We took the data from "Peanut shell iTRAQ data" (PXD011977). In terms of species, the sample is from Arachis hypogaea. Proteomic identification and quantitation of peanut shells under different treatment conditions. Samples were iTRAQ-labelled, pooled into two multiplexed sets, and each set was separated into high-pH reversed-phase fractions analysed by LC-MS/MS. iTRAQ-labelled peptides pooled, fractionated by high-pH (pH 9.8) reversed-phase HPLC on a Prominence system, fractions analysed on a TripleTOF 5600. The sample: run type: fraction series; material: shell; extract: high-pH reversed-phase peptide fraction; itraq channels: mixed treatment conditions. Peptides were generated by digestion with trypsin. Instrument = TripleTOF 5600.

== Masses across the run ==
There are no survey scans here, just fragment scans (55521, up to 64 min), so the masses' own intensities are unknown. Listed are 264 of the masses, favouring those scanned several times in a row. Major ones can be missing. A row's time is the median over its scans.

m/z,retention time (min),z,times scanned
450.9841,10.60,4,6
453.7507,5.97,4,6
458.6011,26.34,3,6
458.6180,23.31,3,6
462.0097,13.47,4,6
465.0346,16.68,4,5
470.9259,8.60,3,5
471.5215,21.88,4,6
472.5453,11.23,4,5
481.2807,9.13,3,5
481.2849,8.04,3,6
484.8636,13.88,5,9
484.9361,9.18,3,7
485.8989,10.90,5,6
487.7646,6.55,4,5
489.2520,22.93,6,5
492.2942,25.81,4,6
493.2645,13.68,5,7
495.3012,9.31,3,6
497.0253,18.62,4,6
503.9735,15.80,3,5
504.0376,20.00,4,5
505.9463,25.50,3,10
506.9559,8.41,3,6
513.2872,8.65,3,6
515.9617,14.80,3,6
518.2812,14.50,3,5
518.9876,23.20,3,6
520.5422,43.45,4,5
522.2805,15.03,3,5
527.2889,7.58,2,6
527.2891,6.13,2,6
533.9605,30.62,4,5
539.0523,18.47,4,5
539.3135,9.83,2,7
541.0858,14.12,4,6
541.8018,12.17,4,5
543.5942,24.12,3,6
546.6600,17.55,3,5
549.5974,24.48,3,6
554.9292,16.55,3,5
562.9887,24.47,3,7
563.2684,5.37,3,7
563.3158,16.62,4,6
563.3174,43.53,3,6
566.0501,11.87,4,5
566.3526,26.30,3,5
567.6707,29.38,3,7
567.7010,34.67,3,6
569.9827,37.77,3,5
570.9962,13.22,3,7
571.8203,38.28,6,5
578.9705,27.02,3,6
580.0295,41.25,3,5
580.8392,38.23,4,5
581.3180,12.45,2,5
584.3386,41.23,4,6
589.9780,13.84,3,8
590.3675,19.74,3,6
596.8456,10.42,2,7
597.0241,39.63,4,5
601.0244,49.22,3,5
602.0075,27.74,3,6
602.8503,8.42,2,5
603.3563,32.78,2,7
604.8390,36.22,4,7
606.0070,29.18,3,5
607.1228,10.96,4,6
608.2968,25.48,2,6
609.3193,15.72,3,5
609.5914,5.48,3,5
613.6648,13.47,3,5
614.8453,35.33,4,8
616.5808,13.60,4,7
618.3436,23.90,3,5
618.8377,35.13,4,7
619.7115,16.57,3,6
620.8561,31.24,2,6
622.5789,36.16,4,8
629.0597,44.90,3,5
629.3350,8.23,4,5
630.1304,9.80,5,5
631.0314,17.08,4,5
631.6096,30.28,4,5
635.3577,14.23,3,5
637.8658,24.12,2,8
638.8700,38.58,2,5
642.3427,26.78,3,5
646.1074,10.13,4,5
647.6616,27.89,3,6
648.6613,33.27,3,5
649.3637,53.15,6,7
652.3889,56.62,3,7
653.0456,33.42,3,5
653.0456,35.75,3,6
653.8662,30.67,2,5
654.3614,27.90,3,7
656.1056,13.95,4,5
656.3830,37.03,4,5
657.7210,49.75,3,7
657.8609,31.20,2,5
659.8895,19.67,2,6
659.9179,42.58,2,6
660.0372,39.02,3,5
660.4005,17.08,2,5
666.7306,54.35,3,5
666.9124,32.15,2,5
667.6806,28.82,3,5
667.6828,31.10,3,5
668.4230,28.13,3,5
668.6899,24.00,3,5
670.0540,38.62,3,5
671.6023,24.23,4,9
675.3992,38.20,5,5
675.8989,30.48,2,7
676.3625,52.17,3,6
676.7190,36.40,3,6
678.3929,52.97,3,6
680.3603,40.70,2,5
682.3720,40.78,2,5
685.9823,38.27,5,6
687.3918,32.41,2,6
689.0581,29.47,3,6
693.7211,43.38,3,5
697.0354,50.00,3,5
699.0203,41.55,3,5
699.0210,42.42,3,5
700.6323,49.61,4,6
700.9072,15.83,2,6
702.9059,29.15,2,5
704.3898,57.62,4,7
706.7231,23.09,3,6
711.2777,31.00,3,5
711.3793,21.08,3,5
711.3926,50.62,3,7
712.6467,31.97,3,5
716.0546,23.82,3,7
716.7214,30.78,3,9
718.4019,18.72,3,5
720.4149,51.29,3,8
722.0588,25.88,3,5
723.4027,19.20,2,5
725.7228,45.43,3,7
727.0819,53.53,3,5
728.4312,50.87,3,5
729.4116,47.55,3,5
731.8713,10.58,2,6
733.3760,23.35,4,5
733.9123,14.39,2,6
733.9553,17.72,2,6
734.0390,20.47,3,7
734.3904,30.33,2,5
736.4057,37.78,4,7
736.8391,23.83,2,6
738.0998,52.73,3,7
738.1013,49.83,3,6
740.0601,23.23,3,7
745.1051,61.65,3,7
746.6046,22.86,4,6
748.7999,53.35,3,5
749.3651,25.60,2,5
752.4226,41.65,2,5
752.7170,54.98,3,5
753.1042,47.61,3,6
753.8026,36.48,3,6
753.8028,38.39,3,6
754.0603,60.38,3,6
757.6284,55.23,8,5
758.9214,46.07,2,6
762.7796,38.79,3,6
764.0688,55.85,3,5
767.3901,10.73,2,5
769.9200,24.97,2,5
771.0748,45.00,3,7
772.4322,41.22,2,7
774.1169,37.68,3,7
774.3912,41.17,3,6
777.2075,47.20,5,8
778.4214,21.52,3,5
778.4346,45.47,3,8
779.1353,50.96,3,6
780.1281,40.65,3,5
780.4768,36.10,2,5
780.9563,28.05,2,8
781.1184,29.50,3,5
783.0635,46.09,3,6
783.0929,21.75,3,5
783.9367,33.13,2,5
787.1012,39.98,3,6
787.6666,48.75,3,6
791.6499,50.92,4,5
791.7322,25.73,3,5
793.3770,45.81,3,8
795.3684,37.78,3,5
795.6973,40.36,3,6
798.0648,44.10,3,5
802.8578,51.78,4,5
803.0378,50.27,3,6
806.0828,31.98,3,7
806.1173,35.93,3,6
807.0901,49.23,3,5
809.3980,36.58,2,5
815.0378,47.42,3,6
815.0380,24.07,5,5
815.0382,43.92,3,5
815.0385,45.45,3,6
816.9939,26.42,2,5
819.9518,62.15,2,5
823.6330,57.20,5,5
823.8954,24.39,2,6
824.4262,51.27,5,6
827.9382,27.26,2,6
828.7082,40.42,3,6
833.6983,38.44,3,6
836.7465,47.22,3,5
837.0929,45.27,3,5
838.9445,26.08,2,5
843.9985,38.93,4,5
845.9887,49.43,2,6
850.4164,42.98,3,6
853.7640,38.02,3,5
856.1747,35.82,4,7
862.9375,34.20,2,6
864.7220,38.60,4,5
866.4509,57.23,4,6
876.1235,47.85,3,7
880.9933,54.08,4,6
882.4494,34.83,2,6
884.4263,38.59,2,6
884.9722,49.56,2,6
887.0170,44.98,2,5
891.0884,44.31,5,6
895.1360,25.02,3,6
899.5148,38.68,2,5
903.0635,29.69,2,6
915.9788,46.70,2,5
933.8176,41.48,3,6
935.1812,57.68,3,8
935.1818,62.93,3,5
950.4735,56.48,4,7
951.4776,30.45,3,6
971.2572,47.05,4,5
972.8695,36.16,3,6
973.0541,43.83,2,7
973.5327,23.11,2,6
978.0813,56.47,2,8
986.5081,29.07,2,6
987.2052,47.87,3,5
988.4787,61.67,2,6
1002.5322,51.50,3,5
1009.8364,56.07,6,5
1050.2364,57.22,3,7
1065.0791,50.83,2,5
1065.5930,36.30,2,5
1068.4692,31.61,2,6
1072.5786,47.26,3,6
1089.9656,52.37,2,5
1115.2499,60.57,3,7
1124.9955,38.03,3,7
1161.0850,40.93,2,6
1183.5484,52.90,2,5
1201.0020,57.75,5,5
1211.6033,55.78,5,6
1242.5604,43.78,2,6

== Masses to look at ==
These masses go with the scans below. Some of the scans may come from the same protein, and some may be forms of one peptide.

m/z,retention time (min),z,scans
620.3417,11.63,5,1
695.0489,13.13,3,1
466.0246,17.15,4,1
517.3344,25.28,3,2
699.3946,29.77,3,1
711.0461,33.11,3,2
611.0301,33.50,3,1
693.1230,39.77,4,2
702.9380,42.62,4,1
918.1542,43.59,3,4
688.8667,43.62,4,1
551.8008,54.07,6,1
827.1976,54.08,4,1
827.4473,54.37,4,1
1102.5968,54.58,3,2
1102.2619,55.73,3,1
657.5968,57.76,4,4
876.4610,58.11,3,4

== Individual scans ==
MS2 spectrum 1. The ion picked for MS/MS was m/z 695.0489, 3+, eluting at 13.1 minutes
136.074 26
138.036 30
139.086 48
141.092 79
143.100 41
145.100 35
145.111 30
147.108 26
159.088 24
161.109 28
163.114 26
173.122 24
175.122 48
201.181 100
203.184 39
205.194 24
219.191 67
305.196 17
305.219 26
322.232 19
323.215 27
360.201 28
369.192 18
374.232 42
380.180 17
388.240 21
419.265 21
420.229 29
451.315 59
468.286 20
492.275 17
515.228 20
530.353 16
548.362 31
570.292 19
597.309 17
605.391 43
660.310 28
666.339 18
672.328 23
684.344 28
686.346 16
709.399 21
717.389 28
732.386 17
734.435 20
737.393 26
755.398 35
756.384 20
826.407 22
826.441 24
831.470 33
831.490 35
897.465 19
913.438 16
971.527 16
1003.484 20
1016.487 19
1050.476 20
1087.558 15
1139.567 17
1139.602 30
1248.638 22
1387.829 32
Peptide matches:
#1 (itraq8)-YESAAAGQGLPEGPK(itraq8) | 99%
Ion assignments:
136.074 26 immonium Y
138.036 30 ?
139.086 48 ?
141.092 79 ?
143.100 41 ?
145.100 35 ?
145.111 30 ?
147.108 26 ?
159.088 24 ?
161.109 28 ?
163.114 26 ?
173.122 24 ?
175.122 48 ?
201.181 100 ?
203.184 39 ?
205.194 24 ?
219.191 67 ?
305.196 17 ?
305.219 26 ?
322.232 19 ?
323.215 27 ?
360.201 28 ?
369.192 18 ?
374.232 42 ?
380.180 17 ?
388.240 21 ?
419.265 21 ?
420.229 29 ?
451.315 59 y1
468.286 20 ?
492.275 17 ?
515.228 20 ?
530.353 16 ?
548.362 31 y2
570.292 19 ?
597.309 17 b2
605.391 43 y3
660.310 28 ?
666.339 18 b3-18
672.328 23 ?
684.344 28 b3
686.346 16 ?
709.399 21 ?
717.389 28 ?
732.386 17 ?
734.435 20 y4
737.393 26 ?
755.398 35 b4
756.384 20 ?
826.407 22 ?
826.441 24 b5
831.470 33 ?
831.490 35 y5
897.465 19 b6
913.438 16 ?
971.527 16 ?
1003.484 20 ?
1016.487 19 ?
1050.476 20 ?
1087.558 15 ?
1139.567 17 b9
1139.602 30 ?
1248.638 22 ?
1387.829 32 ?

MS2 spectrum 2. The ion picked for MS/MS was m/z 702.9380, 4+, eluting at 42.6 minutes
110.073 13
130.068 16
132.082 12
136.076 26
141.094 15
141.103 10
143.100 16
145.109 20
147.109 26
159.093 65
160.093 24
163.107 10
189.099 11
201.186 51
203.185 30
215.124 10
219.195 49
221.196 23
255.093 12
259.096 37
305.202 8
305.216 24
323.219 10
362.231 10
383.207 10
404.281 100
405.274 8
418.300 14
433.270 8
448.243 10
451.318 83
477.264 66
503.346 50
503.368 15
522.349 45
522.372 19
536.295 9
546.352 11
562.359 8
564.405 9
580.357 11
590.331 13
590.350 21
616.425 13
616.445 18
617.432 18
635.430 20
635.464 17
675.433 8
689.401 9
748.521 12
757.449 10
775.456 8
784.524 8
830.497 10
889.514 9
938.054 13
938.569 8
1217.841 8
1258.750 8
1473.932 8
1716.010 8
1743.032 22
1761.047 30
Peptide matches:
#1 (itraq8)-VVLPAK(itraq8)EGAEGTIWLLAK(itraq8) picked at isotope +1 | 99%
Ion assignments:
110.073 13 ?
130.068 16 ?
132.082 12 ?
136.076 26 ?
141.094 15 ?
141.103 10 ?
143.100 16 ?
145.109 20 ?
147.109 26 ?
159.093 65 immonium W
160.093 24 ?
163.107 10 ?
189.099 11 ?
201.186 51 ?
203.185 30 ?
215.124 10 ?
219.195 49 ?
221.196 23 ?
255.093 12 ?
259.096 37 ?
305.202 8 ?
305.216 24 ?
323.219 10 ?
362.231 10 ?
383.207 10 ?
404.281 100 b1
405.274 8 ?
418.300 14 ?
433.270 8 ?
448.243 10 ?
451.318 83 y1
477.264 66 ?
503.346 50 b2
503.368 15 ?
522.349 45 y2
522.372 19 ?
536.295 9 ?
546.352 11 ?
562.359 8 ?
564.405 9 ?
580.357 11 ?
590.331 13 ?
590.350 21 ?
616.425 13 b3
616.445 18 ?
617.432 18 y3-18
635.430 20 y3
635.464 17 ?
675.433 8 ?
689.401 9 ?
748.521 12 y4
757.449 10 ?
775.456 8 ?
784.524 8 b5
830.497 10 b11(2+)
889.514 9 ?
938.054 13 ?
938.569 8 ?
1217.841 8 ?
1258.750 8 ?
1473.932 8 b9
1716.010 8 ?
1743.032 22 b12-18
1761.047 30 b12

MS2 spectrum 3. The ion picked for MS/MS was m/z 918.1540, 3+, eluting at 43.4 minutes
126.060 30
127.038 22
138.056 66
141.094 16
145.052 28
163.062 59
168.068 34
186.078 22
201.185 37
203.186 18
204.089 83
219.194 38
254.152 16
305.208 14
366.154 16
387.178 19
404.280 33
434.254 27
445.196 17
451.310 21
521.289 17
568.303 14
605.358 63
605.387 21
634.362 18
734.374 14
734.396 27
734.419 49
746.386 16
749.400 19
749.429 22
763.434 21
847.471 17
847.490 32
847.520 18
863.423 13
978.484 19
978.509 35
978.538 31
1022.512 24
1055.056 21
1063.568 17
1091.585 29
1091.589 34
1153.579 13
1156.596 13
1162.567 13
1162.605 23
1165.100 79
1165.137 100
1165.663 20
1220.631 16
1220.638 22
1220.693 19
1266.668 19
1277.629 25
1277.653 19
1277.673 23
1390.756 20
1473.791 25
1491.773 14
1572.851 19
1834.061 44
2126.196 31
Peptide matches:
#1 (itraq8)-ESLETNLEGLTVDEALEGN(-nh3)K(itraq8) | 35%
#2 (itraq8)-ESLETNLEGLTVDEAIEGN(-nh3)K(itraq8) | 35%
Ion assignments, assuming the first:
126.060 30 ?
127.038 22 ?
138.056 66 ?
141.094 16 ?
145.052 28 ?
163.062 59 ?
168.068 34 ?
186.078 22 ?
201.185 37 ?
203.186 18 ?
204.089 83 ?
219.194 38 ?
254.152 16 ?
305.208 14 ?
366.154 16 ?
387.178 19 ?
404.280 33 ?
434.254 27 b1
445.196 17 int. TVDE
451.310 21 y1
521.289 17 b2
568.303 14 ?
605.358 63 y3
605.387 21 ?
634.362 18 b3
734.374 14 ?
734.396 27 y4
734.419 49 ?
746.386 16 ?
749.400 19 ?
749.429 22 ?
763.434 21 ?
847.471 17 ?
847.490 32 y5
847.520 18 ?
863.423 13 ?
978.484 19 ?
978.509 35 b6
978.538 31 ?
1022.512 24 ?
1055.056 21 ?
1063.568 17 ?
1091.585 29 ?
1091.589 34 b7
1153.579 13 ?
1156.596 13 ?
1162.567 13 ?
1162.605 23 y8
1165.100 79 ?
1165.137 100 ?
1165.663 20 ?
1220.631 16 b8
1220.638 22 ?
1220.693 19 ?
1266.668 19 ?
1277.629 25 ?
1277.653 19 b9
1277.673 23 ?
1390.756 20 b10
1473.791 25 b11-18
1491.773 14 b11
1572.851 19 b12-18
1834.061 44 ?
2126.196 31 ?

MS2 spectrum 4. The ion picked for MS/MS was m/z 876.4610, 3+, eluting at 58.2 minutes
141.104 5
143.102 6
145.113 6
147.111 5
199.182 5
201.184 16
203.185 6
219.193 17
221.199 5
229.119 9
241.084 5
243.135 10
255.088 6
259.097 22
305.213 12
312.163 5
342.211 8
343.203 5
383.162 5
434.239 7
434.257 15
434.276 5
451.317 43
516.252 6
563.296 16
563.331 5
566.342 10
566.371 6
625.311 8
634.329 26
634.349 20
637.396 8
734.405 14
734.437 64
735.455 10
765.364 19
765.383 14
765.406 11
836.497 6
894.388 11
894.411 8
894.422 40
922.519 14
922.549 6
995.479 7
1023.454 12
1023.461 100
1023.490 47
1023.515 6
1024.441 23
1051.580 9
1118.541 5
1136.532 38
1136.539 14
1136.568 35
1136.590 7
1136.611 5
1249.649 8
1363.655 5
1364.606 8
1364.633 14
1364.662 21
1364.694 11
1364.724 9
Peptide matches:
#1 (itraq8)-EEAMEELIDVIESTPADK(itraq8) | 99%
Ion assignments:
141.104 5 ?
143.102 6 ?
145.113 6 ?
147.111 5 ?
199.182 5 ?
201.184 16 ?
203.185 6 ?
219.193 17 ?
221.199 5 ?
229.119 9 int. ID
241.084 5 ?
243.135 10 int. EL
255.088 6 ?
259.097 22 ?
305.213 12 cleaved tag
312.163 5 ?
342.211 8 ?
343.203 5 ?
383.162 5 ?
434.239 7 ?
434.257 15 b1
434.276 5 ?
451.317 43 y1
516.252 6 ?
563.296 16 b2
563.331 5 ?
566.342 10 y2
566.371 6 ?
625.311 8 ?
634.329 26 b3
634.349 20 ?
637.396 8 ?
734.405 14 ?
734.437 64 y4
735.455 10 ?
765.364 19 ?
765.383 14 b4
765.406 11 ?
836.497 6 ?
894.388 11 ?
894.411 8 ?
894.422 40 b5
922.519 14 y6
922.549 6 ?
995.479 7 ?
1023.454 12 ?
1023.461 100 b6
1023.490 47 ?
1023.515 6 ?
1024.441 23 ?
1051.580 9 ?
1118.541 5 b7-18
1136.532 38 ?
1136.539 14 b7
1136.568 35 ?
1136.590 7 ?
1136.611 5 ?
1249.649 8 b8
1363.655 5 ?
1364.606 8 ?
1364.633 14 ?
1364.662 21 b9
1364.694 11 ?
1364.724 9 ?

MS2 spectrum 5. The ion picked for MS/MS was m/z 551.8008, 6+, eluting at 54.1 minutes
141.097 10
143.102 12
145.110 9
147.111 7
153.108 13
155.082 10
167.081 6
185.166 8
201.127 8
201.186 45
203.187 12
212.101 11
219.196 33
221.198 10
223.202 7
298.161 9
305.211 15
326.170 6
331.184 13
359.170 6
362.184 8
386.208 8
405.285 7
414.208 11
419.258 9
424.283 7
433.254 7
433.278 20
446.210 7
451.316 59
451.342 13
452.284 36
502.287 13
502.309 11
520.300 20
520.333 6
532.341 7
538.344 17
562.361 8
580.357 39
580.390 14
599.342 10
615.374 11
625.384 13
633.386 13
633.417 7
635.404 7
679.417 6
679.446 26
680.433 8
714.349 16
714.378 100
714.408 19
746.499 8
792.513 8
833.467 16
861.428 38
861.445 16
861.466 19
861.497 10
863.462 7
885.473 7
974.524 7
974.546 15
Peptide matches:
#1 (itraq8)-QSLIN(deam)AGGIIEQSFLPGGFSVEMSSK(itraq8) | 80%
#2 (itraq8)-QSLINAGGIIEQSFLPGGFSVEMSSK(itraq8) picked at isotope +1 | 5%
Ion assignments, assuming the first:
141.097 10 ?
143.102 12 ?
145.110 9 ?
147.111 7 ?
153.108 13 ?
155.082 10 ?
167.081 6 ?
185.166 8 ?
201.127 8 ?
201.186 45 ?
203.187 12 ?
212.101 11 ?
219.196 33 ?
221.198 10 ?
223.202 7 ?
298.161 9 ?
305.211 15 cleaved tag
326.170 6 ?
331.184 13 ?
359.170 6 ?
362.184 8 ?
386.208 8 ?
405.285 7 ?
414.208 11 ?
419.258 9 ?
424.283 7 ?
433.254 7 ?
433.278 20 b1
446.210 7 ?
451.316 59 y1
451.342 13 ?
452.284 36 ?
502.287 13 b2-18
502.309 11 ?
520.300 20 b2
520.333 6 y2-18
532.341 7 ?
538.344 17 y2
562.361 8 ?
580.357 39 ?
580.390 14 ?
599.342 10 ?
615.374 11 b3-18
625.384 13 y3
633.386 13 b3
633.417 7 ?
635.404 7 ?
679.417 6 ?
679.446 26 ?
680.433 8 ?
714.349 16 ?
714.378 100 ?
714.408 19 ?
746.499 8 ?
792.513 8 ?
833.467 16 ?
861.428 38 ?
861.445 16 ?
861.466 19 ?
861.497 10 b5
863.462 7 ?
885.473 7 y5
974.524 7 ?
974.546 15 ?

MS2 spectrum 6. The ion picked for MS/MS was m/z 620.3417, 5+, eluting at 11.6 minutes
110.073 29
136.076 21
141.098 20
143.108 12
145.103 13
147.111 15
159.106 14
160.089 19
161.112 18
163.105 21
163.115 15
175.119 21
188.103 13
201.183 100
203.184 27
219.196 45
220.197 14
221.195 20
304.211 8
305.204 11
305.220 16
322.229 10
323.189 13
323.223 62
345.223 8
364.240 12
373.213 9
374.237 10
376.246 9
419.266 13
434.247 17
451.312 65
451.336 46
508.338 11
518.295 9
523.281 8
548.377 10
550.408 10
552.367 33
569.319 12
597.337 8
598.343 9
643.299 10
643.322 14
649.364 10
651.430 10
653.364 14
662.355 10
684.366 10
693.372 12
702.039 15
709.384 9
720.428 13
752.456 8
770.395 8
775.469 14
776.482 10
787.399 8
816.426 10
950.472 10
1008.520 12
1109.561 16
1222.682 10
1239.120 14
Peptide matches:
#1 RLEVFPPQSTLDPSIYGDQTSTITK(itraq8) | 45%
Ion assignments:
110.073 29 ?
136.076 21 immonium Y
141.098 20 ?
143.108 12 ?
145.103 13 ?
147.111 15 ?
159.106 14 ?
160.089 19 ?
161.112 18 ?
163.105 21 ?
163.115 15 ?
175.119 21 ?
188.103 13 ?
201.183 100 ?
203.184 27 ?
219.196 45 ?
220.197 14 ?
221.195 20 ?
304.211 8 ?
305.204 11 ?
305.220 16 ?
322.229 10 ?
323.189 13 b5(2+)
323.223 62 ?
345.223 8 ?
364.240 12 ?
373.213 9 ?
374.237 10 ?
376.246 9 ?
419.266 13 ?
434.247 17 ?
451.312 65 y1
451.336 46 ?
508.338 11 ?
518.295 9 ?
523.281 8 ?
548.377 10 ?
550.408 10 ?
552.367 33 y2
569.319 12 ?
597.337 8 ?
598.343 9 ?
643.299 10 ?
643.322 14 ?
649.364 10 ?
651.430 10 ?
653.364 14 ?
662.355 10 ?
684.366 10 ?
693.372 12 ?
702.039 15 ?
709.384 9 y10(2+)
720.428 13 ?
752.456 8 ?
770.395 8 ?
775.469 14 ?
776.482 10 ?
787.399 8 ?
816.426 10 ?
950.472 10 ?
1008.520 12 b18(2+)
1109.561 16 ?
1222.682 10 ?
1239.120 14 ?

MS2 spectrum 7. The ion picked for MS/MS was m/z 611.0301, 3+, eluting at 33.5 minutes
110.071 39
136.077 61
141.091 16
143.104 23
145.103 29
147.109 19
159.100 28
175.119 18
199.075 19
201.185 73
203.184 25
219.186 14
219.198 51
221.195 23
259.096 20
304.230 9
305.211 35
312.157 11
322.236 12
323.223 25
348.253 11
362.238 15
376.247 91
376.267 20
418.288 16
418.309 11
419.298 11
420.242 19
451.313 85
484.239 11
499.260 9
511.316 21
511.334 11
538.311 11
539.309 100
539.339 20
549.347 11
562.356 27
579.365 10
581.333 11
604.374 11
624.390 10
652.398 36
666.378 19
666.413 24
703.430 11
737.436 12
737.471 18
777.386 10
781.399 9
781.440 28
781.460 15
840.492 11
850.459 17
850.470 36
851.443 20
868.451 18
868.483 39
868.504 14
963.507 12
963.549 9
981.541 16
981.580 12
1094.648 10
Peptide matches:
#1 (itraq8)-AYLESLLASQK(itraq8) | 99%
Ion assignments:
110.071 39 ?
136.077 61 immonium Y
141.091 16 ?
143.104 23 ?
145.103 29 ?
147.109 19 ?
159.100 28 ?
175.119 18 ?
199.075 19 ?
201.185 73 ?
203.184 25 ?
219.186 14 ?
219.198 51 ?
221.195 23 ?
259.096 20 ?
304.230 9 ?
305.211 35 cleaved tag
312.157 11 ?
322.236 12 ?
323.223 25 ?
348.253 11 a1
362.238 15 ?
376.247 91 b1
376.267 20 ?
418.288 16 ?
418.309 11 ?
419.298 11 ?
420.242 19 ?
451.313 85 y1
484.239 11 ?
499.260 9 ?
511.316 21 a2
511.334 11 ?
538.311 11 ?
539.309 100 b2
539.339 20 ?
549.347 11 ?
562.356 27 y2-17
579.365 10 ?
581.333 11 y8-18(2+)
604.374 11 ?
624.390 10 ?
652.398 36 b3
666.378 19 ?
666.413 24 y3
703.430 11 ?
737.436 12 y4
737.471 18 ?
777.386 10 ?
781.399 9 ?
781.440 28 b4
781.460 15 ?
840.492 11 ?
850.459 17 b5-18
850.470 36 ?
851.443 20 ?
868.451 18 ?
868.483 39 b5
868.504 14 ?
963.507 12 ?
963.549 9 b6-18
981.541 16 b6
981.580 12 ?
1094.648 10 b7

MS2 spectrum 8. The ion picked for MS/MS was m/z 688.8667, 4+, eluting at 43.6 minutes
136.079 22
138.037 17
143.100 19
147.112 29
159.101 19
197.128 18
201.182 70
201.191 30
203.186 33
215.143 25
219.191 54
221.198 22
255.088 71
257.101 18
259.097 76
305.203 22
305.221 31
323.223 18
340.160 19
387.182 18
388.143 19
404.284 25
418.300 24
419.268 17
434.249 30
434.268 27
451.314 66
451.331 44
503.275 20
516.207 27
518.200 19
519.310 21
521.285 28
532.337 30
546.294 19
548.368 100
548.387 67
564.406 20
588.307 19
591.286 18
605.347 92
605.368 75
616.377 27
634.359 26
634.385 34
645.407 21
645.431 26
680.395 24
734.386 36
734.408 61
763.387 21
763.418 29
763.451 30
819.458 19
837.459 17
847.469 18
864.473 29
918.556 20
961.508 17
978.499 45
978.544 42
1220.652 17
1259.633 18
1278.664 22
Peptide matches:
#1 (itraq8)-ESLETNLEGLTVDEALEGN(-nh3)K(itraq8) | 35%
#2 (itraq8)-ESLETNLEGLTVDEAIEGN(-nh3)K(itraq8) | 35%
Ion assignments, assuming the first:
136.079 22 ?
138.037 17 ?
143.100 19 ?
147.112 29 ?
159.101 19 ?
197.128 18 ?
201.182 70 ?
201.191 30 ?
203.186 33 ?
215.143 25 ?
219.191 54 ?
221.198 22 ?
255.088 71 ?
257.101 18 ?
259.097 76 ?
305.203 22 ?
305.221 31 ?
323.223 18 ?
340.160 19 ?
387.182 18 ?
388.143 19 ?
404.284 25 ?
418.300 24 ?
419.268 17 ?
434.249 30 b1
434.268 27 ?
451.314 66 y1
451.331 44 ?
503.275 20 b2-18
516.207 27 ?
518.200 19 ?
519.310 21 ?
521.285 28 b2
532.337 30 ?
546.294 19 ?
548.368 100 ?
548.387 67 ?
564.406 20 ?
588.307 19 ?
591.286 18 ?
605.347 92 y3
605.368 75 ?
616.377 27 ?
634.359 26 ?
634.385 34 ?
645.407 21 ?
645.431 26 ?
680.395 24 ?
734.386 36 ?
734.408 61 y4
763.387 21 ?
763.418 29 b4
763.451 30 ?
819.458 19 ?
837.459 17 ?
847.469 18 y5
864.473 29 b5
918.556 20 ?
961.508 17 ?
978.499 45 b6
978.544 42 ?
1220.652 17 b8
1259.633 18 b9-18
1278.664 22 ?

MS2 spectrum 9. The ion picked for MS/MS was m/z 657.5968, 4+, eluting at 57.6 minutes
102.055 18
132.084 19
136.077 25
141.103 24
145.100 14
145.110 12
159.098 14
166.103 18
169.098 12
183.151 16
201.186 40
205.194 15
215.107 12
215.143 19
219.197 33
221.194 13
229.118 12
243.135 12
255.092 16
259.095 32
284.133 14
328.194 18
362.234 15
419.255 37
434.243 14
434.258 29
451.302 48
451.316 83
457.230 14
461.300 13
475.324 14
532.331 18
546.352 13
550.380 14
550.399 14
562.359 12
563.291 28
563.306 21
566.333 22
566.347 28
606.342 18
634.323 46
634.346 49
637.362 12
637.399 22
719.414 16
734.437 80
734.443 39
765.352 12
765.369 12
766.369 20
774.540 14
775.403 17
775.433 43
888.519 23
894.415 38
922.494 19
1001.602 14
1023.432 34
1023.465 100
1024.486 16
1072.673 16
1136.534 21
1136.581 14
Same neutral mass as scan 4, in a different charge state. Recurring here: that scan's b2, b4, b5, b6, b7, y1, y2 and y4.
Peptide matches:
#1 (itraq8)-EEAMEELIDVIESTPADK(itraq8) | 99%
Ion assignments:
102.055 18 immonium E
132.084 19 ?
136.077 25 ?
141.103 24 ?
145.100 14 ?
145.110 12 ?
159.098 14 ?
166.103 18 ?
169.098 12 ?
183.151 16 ?
201.186 40 ?
205.194 15 ?
215.107 12 ?
215.143 19 ?
219.197 33 ?
221.194 13 ?
229.118 12 ?
243.135 12 ?
255.092 16 ?
259.095 32 ?
284.133 14 ?
328.194 18 ?
362.234 15 ?
419.255 37 ?
434.243 14 ?
434.258 29 b1
451.302 48 ?
451.316 83 y1
457.230 14 int. DVIE
461.300 13 ?
475.324 14 ?
532.331 18 ?
546.352 13 ?
550.380 14 ?
550.399 14 ?
562.359 12 ?
563.291 28 b2
563.306 21 ?
566.333 22 ?
566.347 28 y2
606.342 18 a3
634.323 46 ?
634.346 49 b3
637.362 12 ?
637.399 22 ?
719.414 16 ?
734.437 80 y4
734.443 39 ?
765.352 12 ?
765.369 12 b4
766.369 20 ?
774.540 14 ?
775.403 17 ?
775.433 43 ?
888.519 23 ?
894.415 38 b5
922.494 19 ?
1001.602 14 ?
1023.432 34 ?
1023.465 100 b6
1024.486 16 ?
1072.673 16 ?
1136.534 21 b7
1136.581 14 ?

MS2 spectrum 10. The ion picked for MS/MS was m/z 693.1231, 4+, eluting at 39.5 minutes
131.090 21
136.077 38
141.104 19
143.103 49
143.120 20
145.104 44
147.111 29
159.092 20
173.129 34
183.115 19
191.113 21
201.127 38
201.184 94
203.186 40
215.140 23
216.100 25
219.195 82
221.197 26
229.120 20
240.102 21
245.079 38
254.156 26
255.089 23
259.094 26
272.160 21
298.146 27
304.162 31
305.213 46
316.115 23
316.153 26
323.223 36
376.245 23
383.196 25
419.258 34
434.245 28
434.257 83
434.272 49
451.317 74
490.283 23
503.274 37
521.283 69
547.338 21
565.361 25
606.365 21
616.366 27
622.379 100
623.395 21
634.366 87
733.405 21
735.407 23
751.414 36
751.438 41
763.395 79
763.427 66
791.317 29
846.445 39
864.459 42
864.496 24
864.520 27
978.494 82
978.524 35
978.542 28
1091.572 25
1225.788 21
Peptide matches:
#1 (itraq8)-ESLETNLEGLTVDEALEGNK(itraq8) | 50%
#2 (itraq8)-ESLETNLEGLTVDEAIEGNK(itraq8) | 50%
Ion assignments, assuming the first:
131.090 21 ?
136.077 38 ?
141.104 19 ?
143.103 49 ?
143.120 20 ?
145.104 44 ?
147.111 29 ?
159.092 20 ?
173.129 34 ?
183.115 19 ?
191.113 21 ?
201.127 38 ?
201.184 94 ?
203.186 40 ?
215.140 23 ?
216.100 25 ?
219.195 82 ?
221.197 26 ?
229.120 20 ?
240.102 21 ?
245.079 38 ?
254.156 26 ?
255.089 23 ?
259.094 26 ?
272.160 21 int. GLT
298.146 27 ?
304.162 31 ?
305.213 46 cleaved tag
316.115 23 int. DEA
316.153 26 ?
323.223 36 ?
376.245 23 ?
383.196 25 ?
419.258 34 ?
434.245 28 ?
434.257 83 b1
434.272 49 ?
451.317 74 y1
490.283 23 ?
503.274 37 b2-18
521.283 69 b2
547.338 21 ?
565.361 25 y2
606.365 21 a3
616.366 27 b3-18
622.379 100 y3
623.395 21 ?
634.366 87 b3
733.405 21 y4-18
735.407 23 ?
751.414 36 y4
751.438 41 ?
763.395 79 ?
763.427 66 b4
791.317 29 ?
846.445 39 b5-18
864.459 42 b5
864.496 24 ?
864.520 27 y5
978.494 82 b6
978.524 35 ?
978.542 28 ?
1091.572 25 b7
1225.788 21 ?

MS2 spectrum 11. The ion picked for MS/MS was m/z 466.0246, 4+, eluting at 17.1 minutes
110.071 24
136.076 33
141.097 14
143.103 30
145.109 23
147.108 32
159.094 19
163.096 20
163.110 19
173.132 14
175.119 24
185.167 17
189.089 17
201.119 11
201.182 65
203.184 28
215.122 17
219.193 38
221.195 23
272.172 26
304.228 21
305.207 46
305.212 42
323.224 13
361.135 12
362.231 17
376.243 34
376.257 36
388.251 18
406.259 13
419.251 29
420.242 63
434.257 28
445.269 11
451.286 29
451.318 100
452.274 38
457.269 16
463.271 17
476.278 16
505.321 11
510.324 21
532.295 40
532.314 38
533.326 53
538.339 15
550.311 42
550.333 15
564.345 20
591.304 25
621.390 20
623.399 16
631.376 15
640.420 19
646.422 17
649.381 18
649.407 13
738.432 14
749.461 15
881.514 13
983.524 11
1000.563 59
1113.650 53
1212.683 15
Peptide matches:
#1 (itraq8)-ASSVVISGTDIVRPR | 99%
Ion assignments:
110.071 24 ?
136.076 33 ?
141.097 14 ?
143.103 30 ?
145.109 23 ?
147.108 32 ?
159.094 19 ?
163.096 20 ?
163.110 19 ?
173.132 14 ?
175.119 24 y1
185.167 17 ?
189.089 17 ?
201.119 11 ?
201.182 65 ?
203.184 28 ?
215.122 17 ?
219.193 38 ?
221.195 23 ?
272.172 26 y2
304.228 21 ?
305.207 46 ?
305.212 42 cleaved tag
323.224 13 ?
361.135 12 int. SGTD
362.231 17 ?
376.243 34 b1
376.257 36 ?
388.251 18 ?
406.259 13 ?
419.251 29 ?
420.242 63 y7-17(2+)
434.257 28 ?
445.269 11 b2-18
451.286 29 ?
451.318 100 ?
452.274 38 ?
457.269 16 y8(2+)
463.271 17 ?
476.278 16 ?
505.321 11 ?
510.324 21 y4-17
532.295 40 b3-18
532.314 38 ?
533.326 53 ?
538.339 15 ?
550.311 42 b3
550.333 15 ?
564.345 20 ?
591.304 25 ?
621.390 20 a4
623.399 16 y5-17
631.376 15 b4-18
640.420 19 y5
646.422 17 ?
649.381 18 b4
649.407 13 ?
738.432 14 y6-17
749.461 15 ?
881.514 13 ?
983.524 11 y9-17
1000.563 59 y9
1113.650 53 y10
1212.683 15 y11

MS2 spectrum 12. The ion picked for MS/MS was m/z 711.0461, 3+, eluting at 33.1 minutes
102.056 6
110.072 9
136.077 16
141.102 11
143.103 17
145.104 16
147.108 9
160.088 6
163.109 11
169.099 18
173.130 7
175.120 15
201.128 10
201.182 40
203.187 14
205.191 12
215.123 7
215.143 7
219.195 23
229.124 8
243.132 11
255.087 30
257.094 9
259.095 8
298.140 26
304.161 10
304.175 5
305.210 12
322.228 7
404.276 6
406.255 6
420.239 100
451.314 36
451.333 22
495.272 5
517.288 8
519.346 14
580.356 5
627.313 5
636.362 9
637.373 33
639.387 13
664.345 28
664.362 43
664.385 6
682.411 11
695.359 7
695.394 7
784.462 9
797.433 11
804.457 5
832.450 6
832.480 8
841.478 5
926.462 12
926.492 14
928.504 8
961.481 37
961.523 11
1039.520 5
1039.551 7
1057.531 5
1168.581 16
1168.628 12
Peptide matches:
#1 (itraq8)-DPFPAELESGFGEK(itraq8) | 99%
Ion assignments:
102.056 6 ?
110.072 9 ?
136.077 16 ?
141.102 11 ?
143.103 17 ?
145.104 16 ?
147.108 9 ?
160.088 6 ?
163.109 11 ?
169.099 18 ?
173.130 7 ?
175.120 15 ?
201.128 10 ?
201.182 40 ?
203.187 14 ?
205.191 12 ?
215.123 7 ?
215.143 7 ?
219.195 23 ?
229.124 8 ?
243.132 11 ?
255.087 30 ?
257.094 9 ?
259.095 8 ?
298.140 26 int. PAE
304.161 10 ?
304.175 5 ?
305.210 12 cleaved tag
322.228 7 ?
404.276 6 ?
406.255 6 ?
420.239 100 b1
451.314 36 y1
451.333 22 ?
495.272 5 ?
517.288 8 b2
519.346 14 ?
580.356 5 y2
627.313 5 ?
636.362 9 a3
637.373 33 y3
639.387 13 ?
664.345 28 ?
664.362 43 b3
664.385 6 ?
682.411 11 ?
695.359 7 ?
695.394 7 ?
784.462 9 y4
797.433 11 ?
804.457 5 a5
832.450 6 b5
832.480 8 ?
841.478 5 y5
926.462 12 ?
926.492 14 ?
928.504 8 y6
961.481 37 b6
961.523 11 ?
1039.520 5 ?
1039.551 7 y7-18
1057.531 5 y7
1168.581 16 ?
1168.628 12 ?

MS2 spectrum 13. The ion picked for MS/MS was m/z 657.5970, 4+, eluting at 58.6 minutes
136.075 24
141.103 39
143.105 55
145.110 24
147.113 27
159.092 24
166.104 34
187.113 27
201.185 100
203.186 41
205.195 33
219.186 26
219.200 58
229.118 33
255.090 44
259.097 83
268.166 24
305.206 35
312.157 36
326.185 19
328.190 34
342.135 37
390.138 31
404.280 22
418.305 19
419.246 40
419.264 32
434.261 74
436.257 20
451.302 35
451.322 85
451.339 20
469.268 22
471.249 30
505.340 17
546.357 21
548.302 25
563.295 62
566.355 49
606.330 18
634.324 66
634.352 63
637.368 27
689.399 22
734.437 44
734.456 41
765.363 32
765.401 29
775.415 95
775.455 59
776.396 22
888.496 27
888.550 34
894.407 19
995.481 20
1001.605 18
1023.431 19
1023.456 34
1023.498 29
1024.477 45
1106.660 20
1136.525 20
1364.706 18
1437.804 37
The same precursor as scan 9. Recurring here: that scan's b2, b4, b5, b6, b7, y1, y2 and y4.
Peptide matches:
#1 (itraq8)-EEAMEELIDVIESTPADK(itraq8) | 99%
Ion assignments:
136.075 24 ?
141.103 39 ?
143.105 55 ?
145.110 24 ?
147.113 27 ?
159.092 24 ?
166.104 34 ?
187.113 27 ?
201.185 100 ?
203.186 41 ?
205.195 33 ?
219.186 26 ?
219.200 58 ?
229.118 33 ?
255.090 44 ?
259.097 83 ?
268.166 24 ?
305.206 35 ?
312.157 36 ?
326.185 19 ?
328.190 34 ?
342.135 37 ?
390.138 31 ?
404.280 22 ?
418.305 19 ?
419.246 40 ?
419.264 32 ?
434.261 74 b1
436.257 20 ?
451.302 35 ?
451.322 85 y1
451.339 20 ?
469.268 22 ?
471.249 30 ?
505.340 17 ?
546.357 21 ?
548.302 25 ?
563.295 62 b2
566.355 49 y2
606.330 18 a3
634.324 66 b3
634.352 63 ?
637.368 27 y3
689.399 22 ?
734.437 44 y4
734.456 41 ?
765.363 32 b4
765.401 29 ?
775.415 95 ?
775.455 59 ?
776.396 22 ?
888.496 27 ?
888.550 34 ?
894.407 19 b5
995.481 20 ?
1001.605 18 ?
1023.431 19 ?
1023.456 34 b6
1023.498 29 ?
1024.477 45 ?
1106.660 20 ?
1136.525 20 b7
1364.706 18 ?
1437.804 37 ?

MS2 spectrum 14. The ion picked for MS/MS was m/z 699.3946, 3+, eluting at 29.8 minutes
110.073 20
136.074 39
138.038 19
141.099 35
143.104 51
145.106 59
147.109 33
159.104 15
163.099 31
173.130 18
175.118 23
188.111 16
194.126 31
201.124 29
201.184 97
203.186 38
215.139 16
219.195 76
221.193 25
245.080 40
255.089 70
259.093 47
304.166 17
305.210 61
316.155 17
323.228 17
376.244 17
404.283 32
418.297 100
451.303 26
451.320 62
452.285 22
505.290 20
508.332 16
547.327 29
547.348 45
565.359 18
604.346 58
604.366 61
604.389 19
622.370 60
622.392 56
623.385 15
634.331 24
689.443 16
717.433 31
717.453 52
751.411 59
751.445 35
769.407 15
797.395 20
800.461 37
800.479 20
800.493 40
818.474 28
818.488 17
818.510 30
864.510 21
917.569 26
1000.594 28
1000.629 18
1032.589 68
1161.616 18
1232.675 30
Peptide matches:
#1 (itraq8)-LEGLTVDEALEGNK(itraq8) | 50%
#2 (itraq8)-LEGLTVDEAIEGNK(itraq8) | 50%
Ion assignments, assuming the first:
110.073 20 ?
136.074 39 ?
138.038 19 ?
141.099 35 ?
143.104 51 ?
145.106 59 ?
147.109 33 ?
159.104 15 ?
163.099 31 ?
173.130 18 ?
175.118 23 ?
188.111 16 ?
194.126 31 ?
201.124 29 ?
201.184 97 ?
203.186 38 ?
215.139 16 ?
219.195 76 ?
221.193 25 ?
245.080 40 ?
255.089 70 ?
259.093 47 ?
304.166 17 ?
305.210 61 ?
316.155 17 ?
323.228 17 ?
376.244 17 ?
404.283 32 ?
418.297 100 b1
451.303 26 ?
451.320 62 y1
452.285 22 ?
505.290 20 ?
508.332 16 ?
547.327 29 ?
547.348 45 b2
565.359 18 y2
604.346 58 ?
604.366 61 b3
604.389 19 ?
622.370 60 ?
622.392 56 y3
623.385 15 ?
634.331 24 ?
689.443 16 ?
717.433 31 ?
717.453 52 b4
751.411 59 y4
751.445 35 ?
769.407 15 ?
797.395 20 ?
800.461 37 ?
800.479 20 b5-18
800.493 40 ?
818.474 28 ?
818.488 17 b5
818.510 30 ?
864.510 21 y5
917.569 26 b6
1000.594 28 ?
1000.629 18 ?
1032.589 68 b7
1161.616 18 b8
1232.675 30 b9

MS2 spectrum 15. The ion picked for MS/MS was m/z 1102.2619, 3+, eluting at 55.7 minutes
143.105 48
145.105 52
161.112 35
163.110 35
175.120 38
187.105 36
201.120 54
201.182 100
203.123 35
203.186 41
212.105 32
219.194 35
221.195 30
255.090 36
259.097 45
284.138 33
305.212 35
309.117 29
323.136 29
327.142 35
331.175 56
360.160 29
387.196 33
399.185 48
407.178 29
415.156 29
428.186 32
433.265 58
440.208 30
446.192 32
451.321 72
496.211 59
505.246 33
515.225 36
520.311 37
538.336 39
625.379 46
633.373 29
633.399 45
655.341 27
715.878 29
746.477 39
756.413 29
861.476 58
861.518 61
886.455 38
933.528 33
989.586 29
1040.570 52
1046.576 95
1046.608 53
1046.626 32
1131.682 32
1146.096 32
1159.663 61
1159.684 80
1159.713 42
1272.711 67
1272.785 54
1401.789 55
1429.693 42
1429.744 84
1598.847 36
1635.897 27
Peptide matches:
#1 (itraq8)-QSLINAGGIIEQSFLPGGFSVEMSSK(itraq8) | 90%
Ion assignments:
143.105 48 ?
145.105 52 ?
161.112 35 ?
163.110 35 ?
175.120 38 ?
187.105 36 ?
201.120 54 ?
201.182 100 ?
203.123 35 ?
203.186 41 ?
212.105 32 ?
219.194 35 ?
221.195 30 ?
255.090 36 ?
259.097 45 ?
284.138 33 ?
305.212 35 cleaved tag
309.117 29 ?
323.136 29 ?
327.142 35 ?
331.175 56 ?
360.160 29 ?
387.196 33 ?
399.185 48 ?
407.178 29 ?
415.156 29 ?
428.186 32 ?
433.265 58 b1
440.208 30 ?
446.192 32 ?
451.321 72 y1
496.211 59 ?
505.246 33 ?
515.225 36 ?
520.311 37 b2
538.336 39 ?
625.379 46 y3
633.373 29 ?
633.399 45 b3
655.341 27 ?
715.878 29 ?
746.477 39 b4
756.413 29 y4
861.476 58 ?
861.518 61 ?
886.455 38 ?
933.528 33 ?
989.586 29 ?
1040.570 52 ?
1046.576 95 ?
1046.608 53 ?
1046.626 32 ?
1131.682 32 ?
1146.096 32 ?
1159.663 61 ?
1159.684 80 ?
1159.713 42 ?
1272.711 67 ?
1272.785 54 ?
1401.789 55 ?
1429.693 42 ?
1429.744 84 y11
1598.847 36 b13-17
1635.897 27 ?

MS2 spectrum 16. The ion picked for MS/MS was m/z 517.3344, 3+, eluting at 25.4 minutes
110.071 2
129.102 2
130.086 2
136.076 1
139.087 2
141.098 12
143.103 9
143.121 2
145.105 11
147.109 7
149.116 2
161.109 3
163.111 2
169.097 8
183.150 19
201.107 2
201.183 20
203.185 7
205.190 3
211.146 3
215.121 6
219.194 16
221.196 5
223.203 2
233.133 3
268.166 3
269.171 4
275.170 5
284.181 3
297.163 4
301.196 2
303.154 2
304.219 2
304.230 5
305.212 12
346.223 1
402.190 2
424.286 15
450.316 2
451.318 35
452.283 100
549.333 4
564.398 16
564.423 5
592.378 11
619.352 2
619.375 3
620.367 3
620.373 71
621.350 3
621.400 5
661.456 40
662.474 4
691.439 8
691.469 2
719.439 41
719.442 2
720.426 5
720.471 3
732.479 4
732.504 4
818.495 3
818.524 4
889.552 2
Peptide matches:
#1 (itraq8)-FPAVVAPIK(itraq8) | 99%
Ion assignments:
110.071 2 ?
129.102 2 ?
130.086 2 ?
136.076 1 ?
139.087 2 ?
141.098 12 ?
143.103 9 ?
143.121 2 ?
145.105 11 ?
147.109 7 ?
149.116 2 ?
161.109 3 ?
163.111 2 ?
169.097 8 int. PA
183.150 19 int. PI-28
201.107 2 ?
201.183 20 ?
203.185 7 ?
205.190 3 ?
211.146 3 int. PI
215.121 6 ?
219.194 16 ?
221.196 5 ?
223.203 2 ?
233.133 3 ?
268.166 3 int. PAV
269.171 4 ?
275.170 5 ?
284.181 3 ?
297.163 4 ?
301.196 2 ?
303.154 2 ?
304.219 2 ?
304.230 5 ?
305.212 12 cleaved tag
346.223 1 ?
402.190 2 ?
424.286 15 a1
450.316 2 ?
451.318 35 y1
452.283 100 b1
549.333 4 b2
564.398 16 y2
564.423 5 ?
592.378 11 a3
619.352 2 ?
619.375 3 ?
620.367 3 ?
620.373 71 b3
621.350 3 ?
621.400 5 ?
661.456 40 y3
662.474 4 ?
691.439 8 ?
691.469 2 ?
719.439 41 b4
719.442 2 ?
720.426 5 ?
720.471 3 ?
732.479 4 ?
732.504 4 y4
818.495 3 b5
818.524 4 ?
889.552 2 b6

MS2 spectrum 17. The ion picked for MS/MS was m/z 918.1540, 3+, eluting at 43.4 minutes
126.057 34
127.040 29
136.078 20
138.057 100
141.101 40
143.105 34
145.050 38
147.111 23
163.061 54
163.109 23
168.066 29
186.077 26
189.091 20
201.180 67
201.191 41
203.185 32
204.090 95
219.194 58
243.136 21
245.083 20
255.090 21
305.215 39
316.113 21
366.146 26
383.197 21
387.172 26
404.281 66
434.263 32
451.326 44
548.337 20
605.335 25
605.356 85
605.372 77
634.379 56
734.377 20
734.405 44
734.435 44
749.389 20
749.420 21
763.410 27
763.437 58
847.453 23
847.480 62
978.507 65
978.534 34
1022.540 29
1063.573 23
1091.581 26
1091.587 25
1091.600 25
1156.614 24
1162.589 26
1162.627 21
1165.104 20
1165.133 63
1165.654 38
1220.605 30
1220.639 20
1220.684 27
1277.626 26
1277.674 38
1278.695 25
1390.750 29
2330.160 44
Peptide matches:
#1 (itraq8)-ESLETNLEGLTVDEALEGN(-nh3)K(itraq8) | 35%
#2 (itraq8)-ESLETNLEGLTVDEAIEGN(-nh3)K(itraq8) | 35%
Ion assignments, assuming the first:
126.057 34 ?
127.040 29 ?
136.078 20 ?
138.057 100 ?
141.101 40 ?
143.105 34 ?
145.050 38 ?
147.111 23 ?
163.061 54 ?
163.109 23 ?
168.066 29 ?
186.077 26 ?
189.091 20 ?
201.180 67 ?
201.191 41 ?
203.185 32 ?
204.090 95 ?
219.194 58 ?
243.136 21 ?
245.083 20 ?
255.090 21 ?
305.215 39 cleaved tag
316.113 21 int. DEA
366.146 26 ?
383.197 21 ?
387.172 26 ?
404.281 66 ?
434.263 32 b1
451.326 44 y1
548.337 20 y2
605.335 25 ?
605.356 85 y3
605.372 77 ?
634.379 56 b3
734.377 20 ?
734.405 44 y4
734.435 44 ?
749.389 20 ?
749.420 21 ?
763.410 27 b4
763.437 58 ?
847.453 23 ?
847.480 62 y5
978.507 65 b6
978.534 34 ?
1022.540 29 ?
1063.573 23 ?
1091.581 26 ?
1091.587 25 b7
1091.600 25 ?
1156.614 24 ?
1162.589 26 y8
1162.627 21 ?
1165.104 20 ?
1165.133 63 ?
1165.654 38 ?
1220.605 30 ?
1220.639 20 b8
1220.684 27 ?
1277.626 26 ?
1277.674 38 b9
1278.695 25 ?
1390.750 29 b10
2330.160 44 ?

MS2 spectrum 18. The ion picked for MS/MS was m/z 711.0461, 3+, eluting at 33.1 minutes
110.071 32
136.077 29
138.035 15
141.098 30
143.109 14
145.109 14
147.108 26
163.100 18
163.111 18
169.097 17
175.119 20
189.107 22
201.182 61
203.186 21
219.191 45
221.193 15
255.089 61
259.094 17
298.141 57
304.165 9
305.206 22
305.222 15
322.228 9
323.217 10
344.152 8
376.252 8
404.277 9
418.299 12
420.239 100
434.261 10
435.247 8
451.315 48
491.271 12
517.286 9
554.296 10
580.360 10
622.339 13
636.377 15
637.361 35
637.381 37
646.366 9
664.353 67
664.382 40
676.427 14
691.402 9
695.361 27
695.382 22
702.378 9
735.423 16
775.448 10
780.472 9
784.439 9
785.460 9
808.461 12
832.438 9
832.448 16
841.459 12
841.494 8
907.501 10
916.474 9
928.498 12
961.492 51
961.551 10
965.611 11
The same precursor as scan 12 and at about the same time. Shared peaks include scan 12's b3, b5, b6, y1, y2, y3, y5 and y6.
Peptide matches:
#1 (itraq8)-DPFPAELESGFGEK(itraq8) | 99%
Ion assignments:
110.071 32 ?
136.077 29 ?
138.035 15 ?
141.098 30 ?
143.109 14 ?
145.109 14 ?
147.108 26 ?
163.100 18 ?
163.111 18 ?
169.097 17 ?
175.119 20 ?
189.107 22 ?
201.182 61 ?
203.186 21 ?
219.191 45 ?
221.193 15 ?
255.089 61 ?
259.094 17 ?
298.141 57 ?
304.165 9 ?
305.206 22 ?
305.222 15 ?
322.228 9 ?
323.217 10 ?
344.152 8 ?
376.252 8 ?
404.277 9 ?
418.299 12 ?
420.239 100 b1
434.261 10 ?
435.247 8 ?
451.315 48 y1
491.271 12 ?
517.286 9 b2
554.296 10 ?
580.360 10 y2
622.339 13 ?
636.377 15 a3
637.361 35 ?
637.381 37 y3
646.366 9 ?
664.353 67 b3
664.382 40 ?
676.427 14 ?
691.402 9 ?
695.361 27 ?
695.382 22 ?
702.378 9 ?
735.423 16 ?
775.448 10 ?
780.472 9 ?
784.439 9 y4
785.460 9 ?
808.461 12 ?
832.438 9 ?
832.448 16 b5
841.459 12 y5
841.494 8 ?
907.501 10 ?
916.474 9 ?
928.498 12 y6
961.492 51 b6
961.551 10 ?
965.611 11 ?

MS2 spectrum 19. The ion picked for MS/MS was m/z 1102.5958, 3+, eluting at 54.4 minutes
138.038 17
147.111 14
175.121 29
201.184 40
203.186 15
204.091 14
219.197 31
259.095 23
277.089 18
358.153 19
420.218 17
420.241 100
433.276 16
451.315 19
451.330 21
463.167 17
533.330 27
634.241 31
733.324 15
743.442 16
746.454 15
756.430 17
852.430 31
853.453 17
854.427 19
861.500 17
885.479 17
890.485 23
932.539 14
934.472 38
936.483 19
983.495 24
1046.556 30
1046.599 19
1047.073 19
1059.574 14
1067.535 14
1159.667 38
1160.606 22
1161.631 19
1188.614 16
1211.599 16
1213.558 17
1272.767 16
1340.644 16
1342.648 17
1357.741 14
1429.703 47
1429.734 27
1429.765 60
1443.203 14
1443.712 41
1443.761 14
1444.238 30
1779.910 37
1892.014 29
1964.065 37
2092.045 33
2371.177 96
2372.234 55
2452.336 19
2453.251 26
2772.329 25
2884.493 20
Against scan 15, this peptide measures about 1.00 Da heavier. Shared peaks include that scan's b1, y1, y4 and y11.
Peptide matches:
#1 (itraq8)-QSLIN(deam)AGGIIEQSFLPGGFSVEMSSK(itraq8) | 85%
Ion assignments:
138.038 17 ?
147.111 14 ?
175.121 29 ?
201.184 40 ?
203.186 15 ?
204.091 14 ?
219.197 31 ?
259.095 23 ?
277.089 18 ?
358.153 19 ?
420.218 17 ?
420.241 100 ?
433.276 16 b1
451.315 19 y1
451.330 21 ?
463.167 17 ?
533.330 27 ?
634.241 31 ?
733.324 15 ?
743.442 16 ?
746.454 15 ?
756.430 17 y4
852.430 31 ?
853.453 17 ?
854.427 19 ?
861.500 17 b5
885.479 17 y5
890.485 23 ?
932.539 14 b6
934.472 38 ?
936.483 19 ?
983.495 24 ?
1046.556 30 ?
1046.599 19 b8
1047.073 19 ?
1059.574 14 ?
1067.535 14 ?
1159.667 38 b9
1160.606 22 ?
1161.631 19 ?
1188.614 16 ?
1211.599 16 ?
1213.558 17 ?
1272.767 16 b10
1340.644 16 ?
1342.648 17 ?
1357.741 14 ?
1429.703 47 ?
1429.734 27 y11
1429.765 60 ?
1443.203 14 ?
1443.712 41 ?
1443.761 14 ?
1444.238 30 ?
1779.910 37 ?
1892.014 29 ?
1964.065 37 ?
2092.045 33 ?
2371.177 96 ?
2372.234 55 ?
2452.336 19 ?
2453.251 26 ?
2772.329 25 ?
2884.493 20 ?

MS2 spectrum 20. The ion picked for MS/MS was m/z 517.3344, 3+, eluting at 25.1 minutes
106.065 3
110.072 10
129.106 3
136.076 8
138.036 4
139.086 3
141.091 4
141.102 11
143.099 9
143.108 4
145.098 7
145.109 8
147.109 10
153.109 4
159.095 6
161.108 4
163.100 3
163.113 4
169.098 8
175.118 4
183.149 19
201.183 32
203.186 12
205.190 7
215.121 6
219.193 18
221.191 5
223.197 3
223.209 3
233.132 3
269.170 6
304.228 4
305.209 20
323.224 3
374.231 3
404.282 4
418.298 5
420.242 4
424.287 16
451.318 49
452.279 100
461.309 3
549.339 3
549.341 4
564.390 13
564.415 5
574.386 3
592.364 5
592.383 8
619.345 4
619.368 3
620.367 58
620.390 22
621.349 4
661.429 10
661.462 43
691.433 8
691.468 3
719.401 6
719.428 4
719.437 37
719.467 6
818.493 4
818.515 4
Same precursor as scan 16 and at about the same time. Shared peaks include that scan's b1, b2, b3, b4, y1 and y3.
Peptide matches:
#1 (itraq8)-FPAVVAPIK(itraq8) | 98%
Ion assignments:
106.065 3 ?
110.072 10 ?
129.106 3 ?
136.076 8 ?
138.036 4 ?
139.086 3 ?
141.091 4 ?
141.102 11 int. PA-28
143.099 9 ?
143.108 4 ?
145.098 7 ?
145.109 8 ?
147.109 10 ?
153.109 4 ?
159.095 6 ?
161.108 4 ?
163.100 3 ?
163.113 4 ?
169.098 8 int. PA
175.118 4 ?
183.149 19 ?
201.183 32 ?
203.186 12 ?
205.190 7 ?
215.121 6 ?
219.193 18 ?
221.191 5 ?
223.197 3 ?
223.209 3 ?
233.132 3 ?
269.170 6 ?
304.228 4 ?
305.209 20 ?
323.224 3 ?
374.231 3 ?
404.282 4 ?
418.298 5 ?
420.242 4 ?
424.287 16 a1
451.318 49 y1
452.279 100 b1
461.309 3 ?
549.339 3 b2
549.341 4 ?
564.390 13 ?
564.415 5 ?
574.386 3 ?
592.364 5 ?
592.383 8 a3
619.345 4 ?
619.368 3 ?
620.367 58 b3
620.390 22 ?
621.349 4 ?
661.429 10 ?
661.462 43 y3
691.433 8 ?
691.468 3 ?
719.401 6 ?
719.428 4 ?
719.437 37 b4
719.467 6 ?
818.493 4 ?
818.515 4 b5

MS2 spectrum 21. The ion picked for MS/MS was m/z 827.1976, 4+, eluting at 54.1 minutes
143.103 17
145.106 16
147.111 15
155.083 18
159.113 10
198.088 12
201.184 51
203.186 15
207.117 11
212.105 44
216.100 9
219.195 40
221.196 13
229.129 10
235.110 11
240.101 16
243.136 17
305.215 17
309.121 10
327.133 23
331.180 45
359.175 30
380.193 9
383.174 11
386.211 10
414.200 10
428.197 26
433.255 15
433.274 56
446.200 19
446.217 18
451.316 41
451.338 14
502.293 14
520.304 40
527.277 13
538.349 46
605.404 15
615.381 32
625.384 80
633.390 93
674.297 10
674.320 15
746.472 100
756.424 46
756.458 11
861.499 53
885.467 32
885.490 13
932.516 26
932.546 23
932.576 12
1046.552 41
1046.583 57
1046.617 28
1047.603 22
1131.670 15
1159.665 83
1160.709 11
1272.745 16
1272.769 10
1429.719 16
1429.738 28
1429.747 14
The same neutral mass as scan 19, at another charge and at about the same time. The peaks in common include that scan's b6, b8, b9, b10, y1, y4, y5 and y11.
Peptide matches:
#1 (itraq8)-QSLIN(deam)AGGIIEQSFLPGGFSVEMSSK(itraq8) | 99%
Ion assignments:
143.103 17 ?
145.106 16 ?
147.111 15 ?
155.083 18 int. PG
159.113 10 ?
198.088 12 int. QS-18
201.184 51 ?
203.186 15 ?
207.117 11 ?
212.105 44 int. PGG
216.100 9 int. QS
219.195 40 ?
221.196 13 ?
229.129 10 ?
235.110 11 int. SF
240.101 16 ?
243.136 17 int. IE
305.215 17 cleaved tag
309.121 10 ?
327.133 23 ?
331.180 45 ?
359.175 30 int. PGGF
380.193 9 ?
383.174 11 ?
386.211 10 ?
414.200 10 ?
428.197 26 ?
433.255 15 ?
433.274 56 b1
446.200 19 ?
446.217 18 ?
451.316 41 y1
451.338 14 ?
502.293 14 b2-18
520.304 40 b2
527.277 13 y7-18(2+)
538.349 46 y2
605.404 15 ?
615.381 32 b3-18
625.384 80 y3
633.390 93 b3
674.297 10 ?
674.320 15 ?
746.472 100 b4
756.424 46 y4
756.458 11 ?
861.499 53 b5
885.467 32 y5
885.490 13 ?
932.516 26 ?
932.546 23 b6
932.576 12 ?
1046.552 41 ?
1046.583 57 b8
1046.617 28 ?
1047.603 22 ?
1131.670 15 a9
1159.665 83 b9
1160.709 11 ?
1272.745 16 b10
1272.769 10 ?
1429.719 16 ?
1429.738 28 y11
1429.747 14 ?

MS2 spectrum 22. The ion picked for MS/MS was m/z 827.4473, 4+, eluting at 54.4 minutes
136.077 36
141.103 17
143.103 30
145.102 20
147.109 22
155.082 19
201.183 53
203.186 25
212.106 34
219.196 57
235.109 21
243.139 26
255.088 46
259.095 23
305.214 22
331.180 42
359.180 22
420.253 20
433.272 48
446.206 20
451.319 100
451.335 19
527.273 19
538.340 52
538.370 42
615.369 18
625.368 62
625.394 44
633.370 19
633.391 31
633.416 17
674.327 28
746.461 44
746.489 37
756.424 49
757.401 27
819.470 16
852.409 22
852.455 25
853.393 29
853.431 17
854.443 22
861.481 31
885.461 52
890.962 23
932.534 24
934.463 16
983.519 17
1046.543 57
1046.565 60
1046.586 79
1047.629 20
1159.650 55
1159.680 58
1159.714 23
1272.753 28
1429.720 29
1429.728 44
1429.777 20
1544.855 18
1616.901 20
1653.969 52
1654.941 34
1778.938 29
Peptide matches:
#1 (itraq8)-QSLIN(deam)AGGIIEQSFLPGGFSVEMSSK(itraq8) picked at isotope +1 | 90%
Ion assignments:
136.077 36 ?
141.103 17 ?
143.103 30 ?
145.102 20 ?
147.109 22 ?
155.082 19 ?
201.183 53 ?
203.186 25 ?
212.106 34 ?
219.196 57 ?
235.109 21 ?
243.139 26 ?
255.088 46 ?
259.095 23 ?
305.214 22 cleaved tag
331.180 42 ?
359.180 22 ?
420.253 20 ?
433.272 48 b1
446.206 20 int. PGGFS
451.319 100 y1
451.335 19 ?
527.273 19 y7-18(2+)
538.340 52 y2
538.370 42 ?
615.369 18 b3-18
625.368 62 ?
625.394 44 y3
633.370 19 ?
633.391 31 b3
633.416 17 ?
674.327 28 ?
746.461 44 b4
746.489 37 ?
756.424 49 y4
757.401 27 ?
819.470 16 ?
852.409 22 ?
852.455 25 ?
853.393 29 ?
853.431 17 ?
854.443 22 ?
861.481 31 ?
885.461 52 y5
890.962 23 ?
932.534 24 b6
934.463 16 ?
983.519 17 ?
1046.543 57 ?
1046.565 60 ?
1046.586 79 b8
1047.629 20 ?
1159.650 55 b9
1159.680 58 ?
1159.714 23 ?
1272.753 28 b10
1429.720 29 ?
1429.728 44 y11
1429.777 20 ?
1544.855 18 ?
1616.901 20 b13
1653.969 52 ?
1654.941 34 ?
1778.938 29 ?

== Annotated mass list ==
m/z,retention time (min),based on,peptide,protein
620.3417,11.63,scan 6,RLEVFPPQSTLDPSIYGDQTSTITK(itraq8) (only a guess),"Lipoxygenase (A0A6B9V5K7), if the peptide is right"
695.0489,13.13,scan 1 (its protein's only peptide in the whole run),(itraq8)-YESAAAGQGLPEGPK(itraq8),cytokinin dehydrogenase (A0A445ENY5) (rests on one peptide)
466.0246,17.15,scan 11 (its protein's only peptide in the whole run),(itraq8)-ASSVVISGTDIVRPR,fumarylacetoacetase (A0A444ZCX7) (rests on one peptide)
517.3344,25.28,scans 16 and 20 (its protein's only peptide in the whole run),(itraq8)-FPAVVAPIK(itraq8),glycine--tRNA ligase (A0A445AMK7) (rests on one peptide)
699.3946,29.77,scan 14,(itraq8)-LEGLTVDEALEGNK(itraq8) (I or L uncertain),Lipoxygenase (A0A6B9V5K7)
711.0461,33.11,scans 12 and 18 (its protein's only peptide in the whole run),(itraq8)-DPFPAELESGFGEK(itraq8),4a-hydroxytetrahydrobiopterin dehydratase (A0A445B1X3) (rests on one peptide)
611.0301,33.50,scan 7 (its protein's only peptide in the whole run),(itraq8)-AYLESLLASQK(itraq8),PUM-HD domain-containing protein (A0A444YCV7) (rests on one peptide)
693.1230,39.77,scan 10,(itraq8)-ESLETNLEGLTVDEALEGNK(itraq8) (I or L uncertain),Lipoxygenase (A0A6B9V5K7)
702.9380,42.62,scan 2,(itraq8)-VVLPAK(itraq8)EGAEGTIWLLAK(itraq8) picked at isotope +1,Lipoxygenase (A0A6B9V5K7)
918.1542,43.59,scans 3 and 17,(itraq8)-ESLETNLEGLTVDEALEGN(-nh3)K(itraq8) (only a guess),"Lipoxygenase (A0A6B9V5K7), if the peptide is right"
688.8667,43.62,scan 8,(itraq8)-ESLETNLEGLTVDEALEGN(-nh3)K(itraq8) (only a guess),"Lipoxygenase (A0A6B9V5K7), if the peptide is right"
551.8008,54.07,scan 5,(itraq8)-QSLIN(deam)AGGIIEQSFLPGGFSVEMSSK(itraq8) (uncertain),Lipoxygenase (A0A6B9V5K7)
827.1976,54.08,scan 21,(itraq8)-QSLIN(deam)AGGIIEQSFLPGGFSVEMSSK(itraq8),Lipoxygenase (A0A6B9V5K7)
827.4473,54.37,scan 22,(itraq8)-QSLIN(deam)AGGIIEQSFLPGGFSVEMSSK(itraq8) picked at isotope +1,Lipoxygenase (A0A6B9V5K7)
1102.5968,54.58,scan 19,(itraq8)-QSLIN(deam)AGGIIEQSFLPGGFSVEMSSK(itraq8),Lipoxygenase (A0A6B9V5K7)
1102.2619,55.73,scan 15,(itraq8)-QSLINAGGIIEQSFLPGGFSVEMSSK(itraq8),Lipoxygenase (A0A6B9V5K7)
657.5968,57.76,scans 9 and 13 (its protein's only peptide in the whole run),(itraq8)-EEAMEELIDVIESTPADK(itraq8),DUF1499 family protein (A0A445E6F5) (rests on one peptide)
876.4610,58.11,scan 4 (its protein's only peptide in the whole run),(itraq8)-EEAMEELIDVIESTPADK(itraq8),DUF1499 family protein (A0A445E6F5) (rests on one peptide)

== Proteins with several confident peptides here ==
- Scans 2, 5, 10, 14, 15, 19, 21 and 22: 4 peptides of Lipoxygenase (DS421_19g647410, A0A6B9V5K7). These scans cover residues 413-432, 495-512 and 573-598 of its 867 residues. Scans 3, 6, 8 and 17 may belong here too.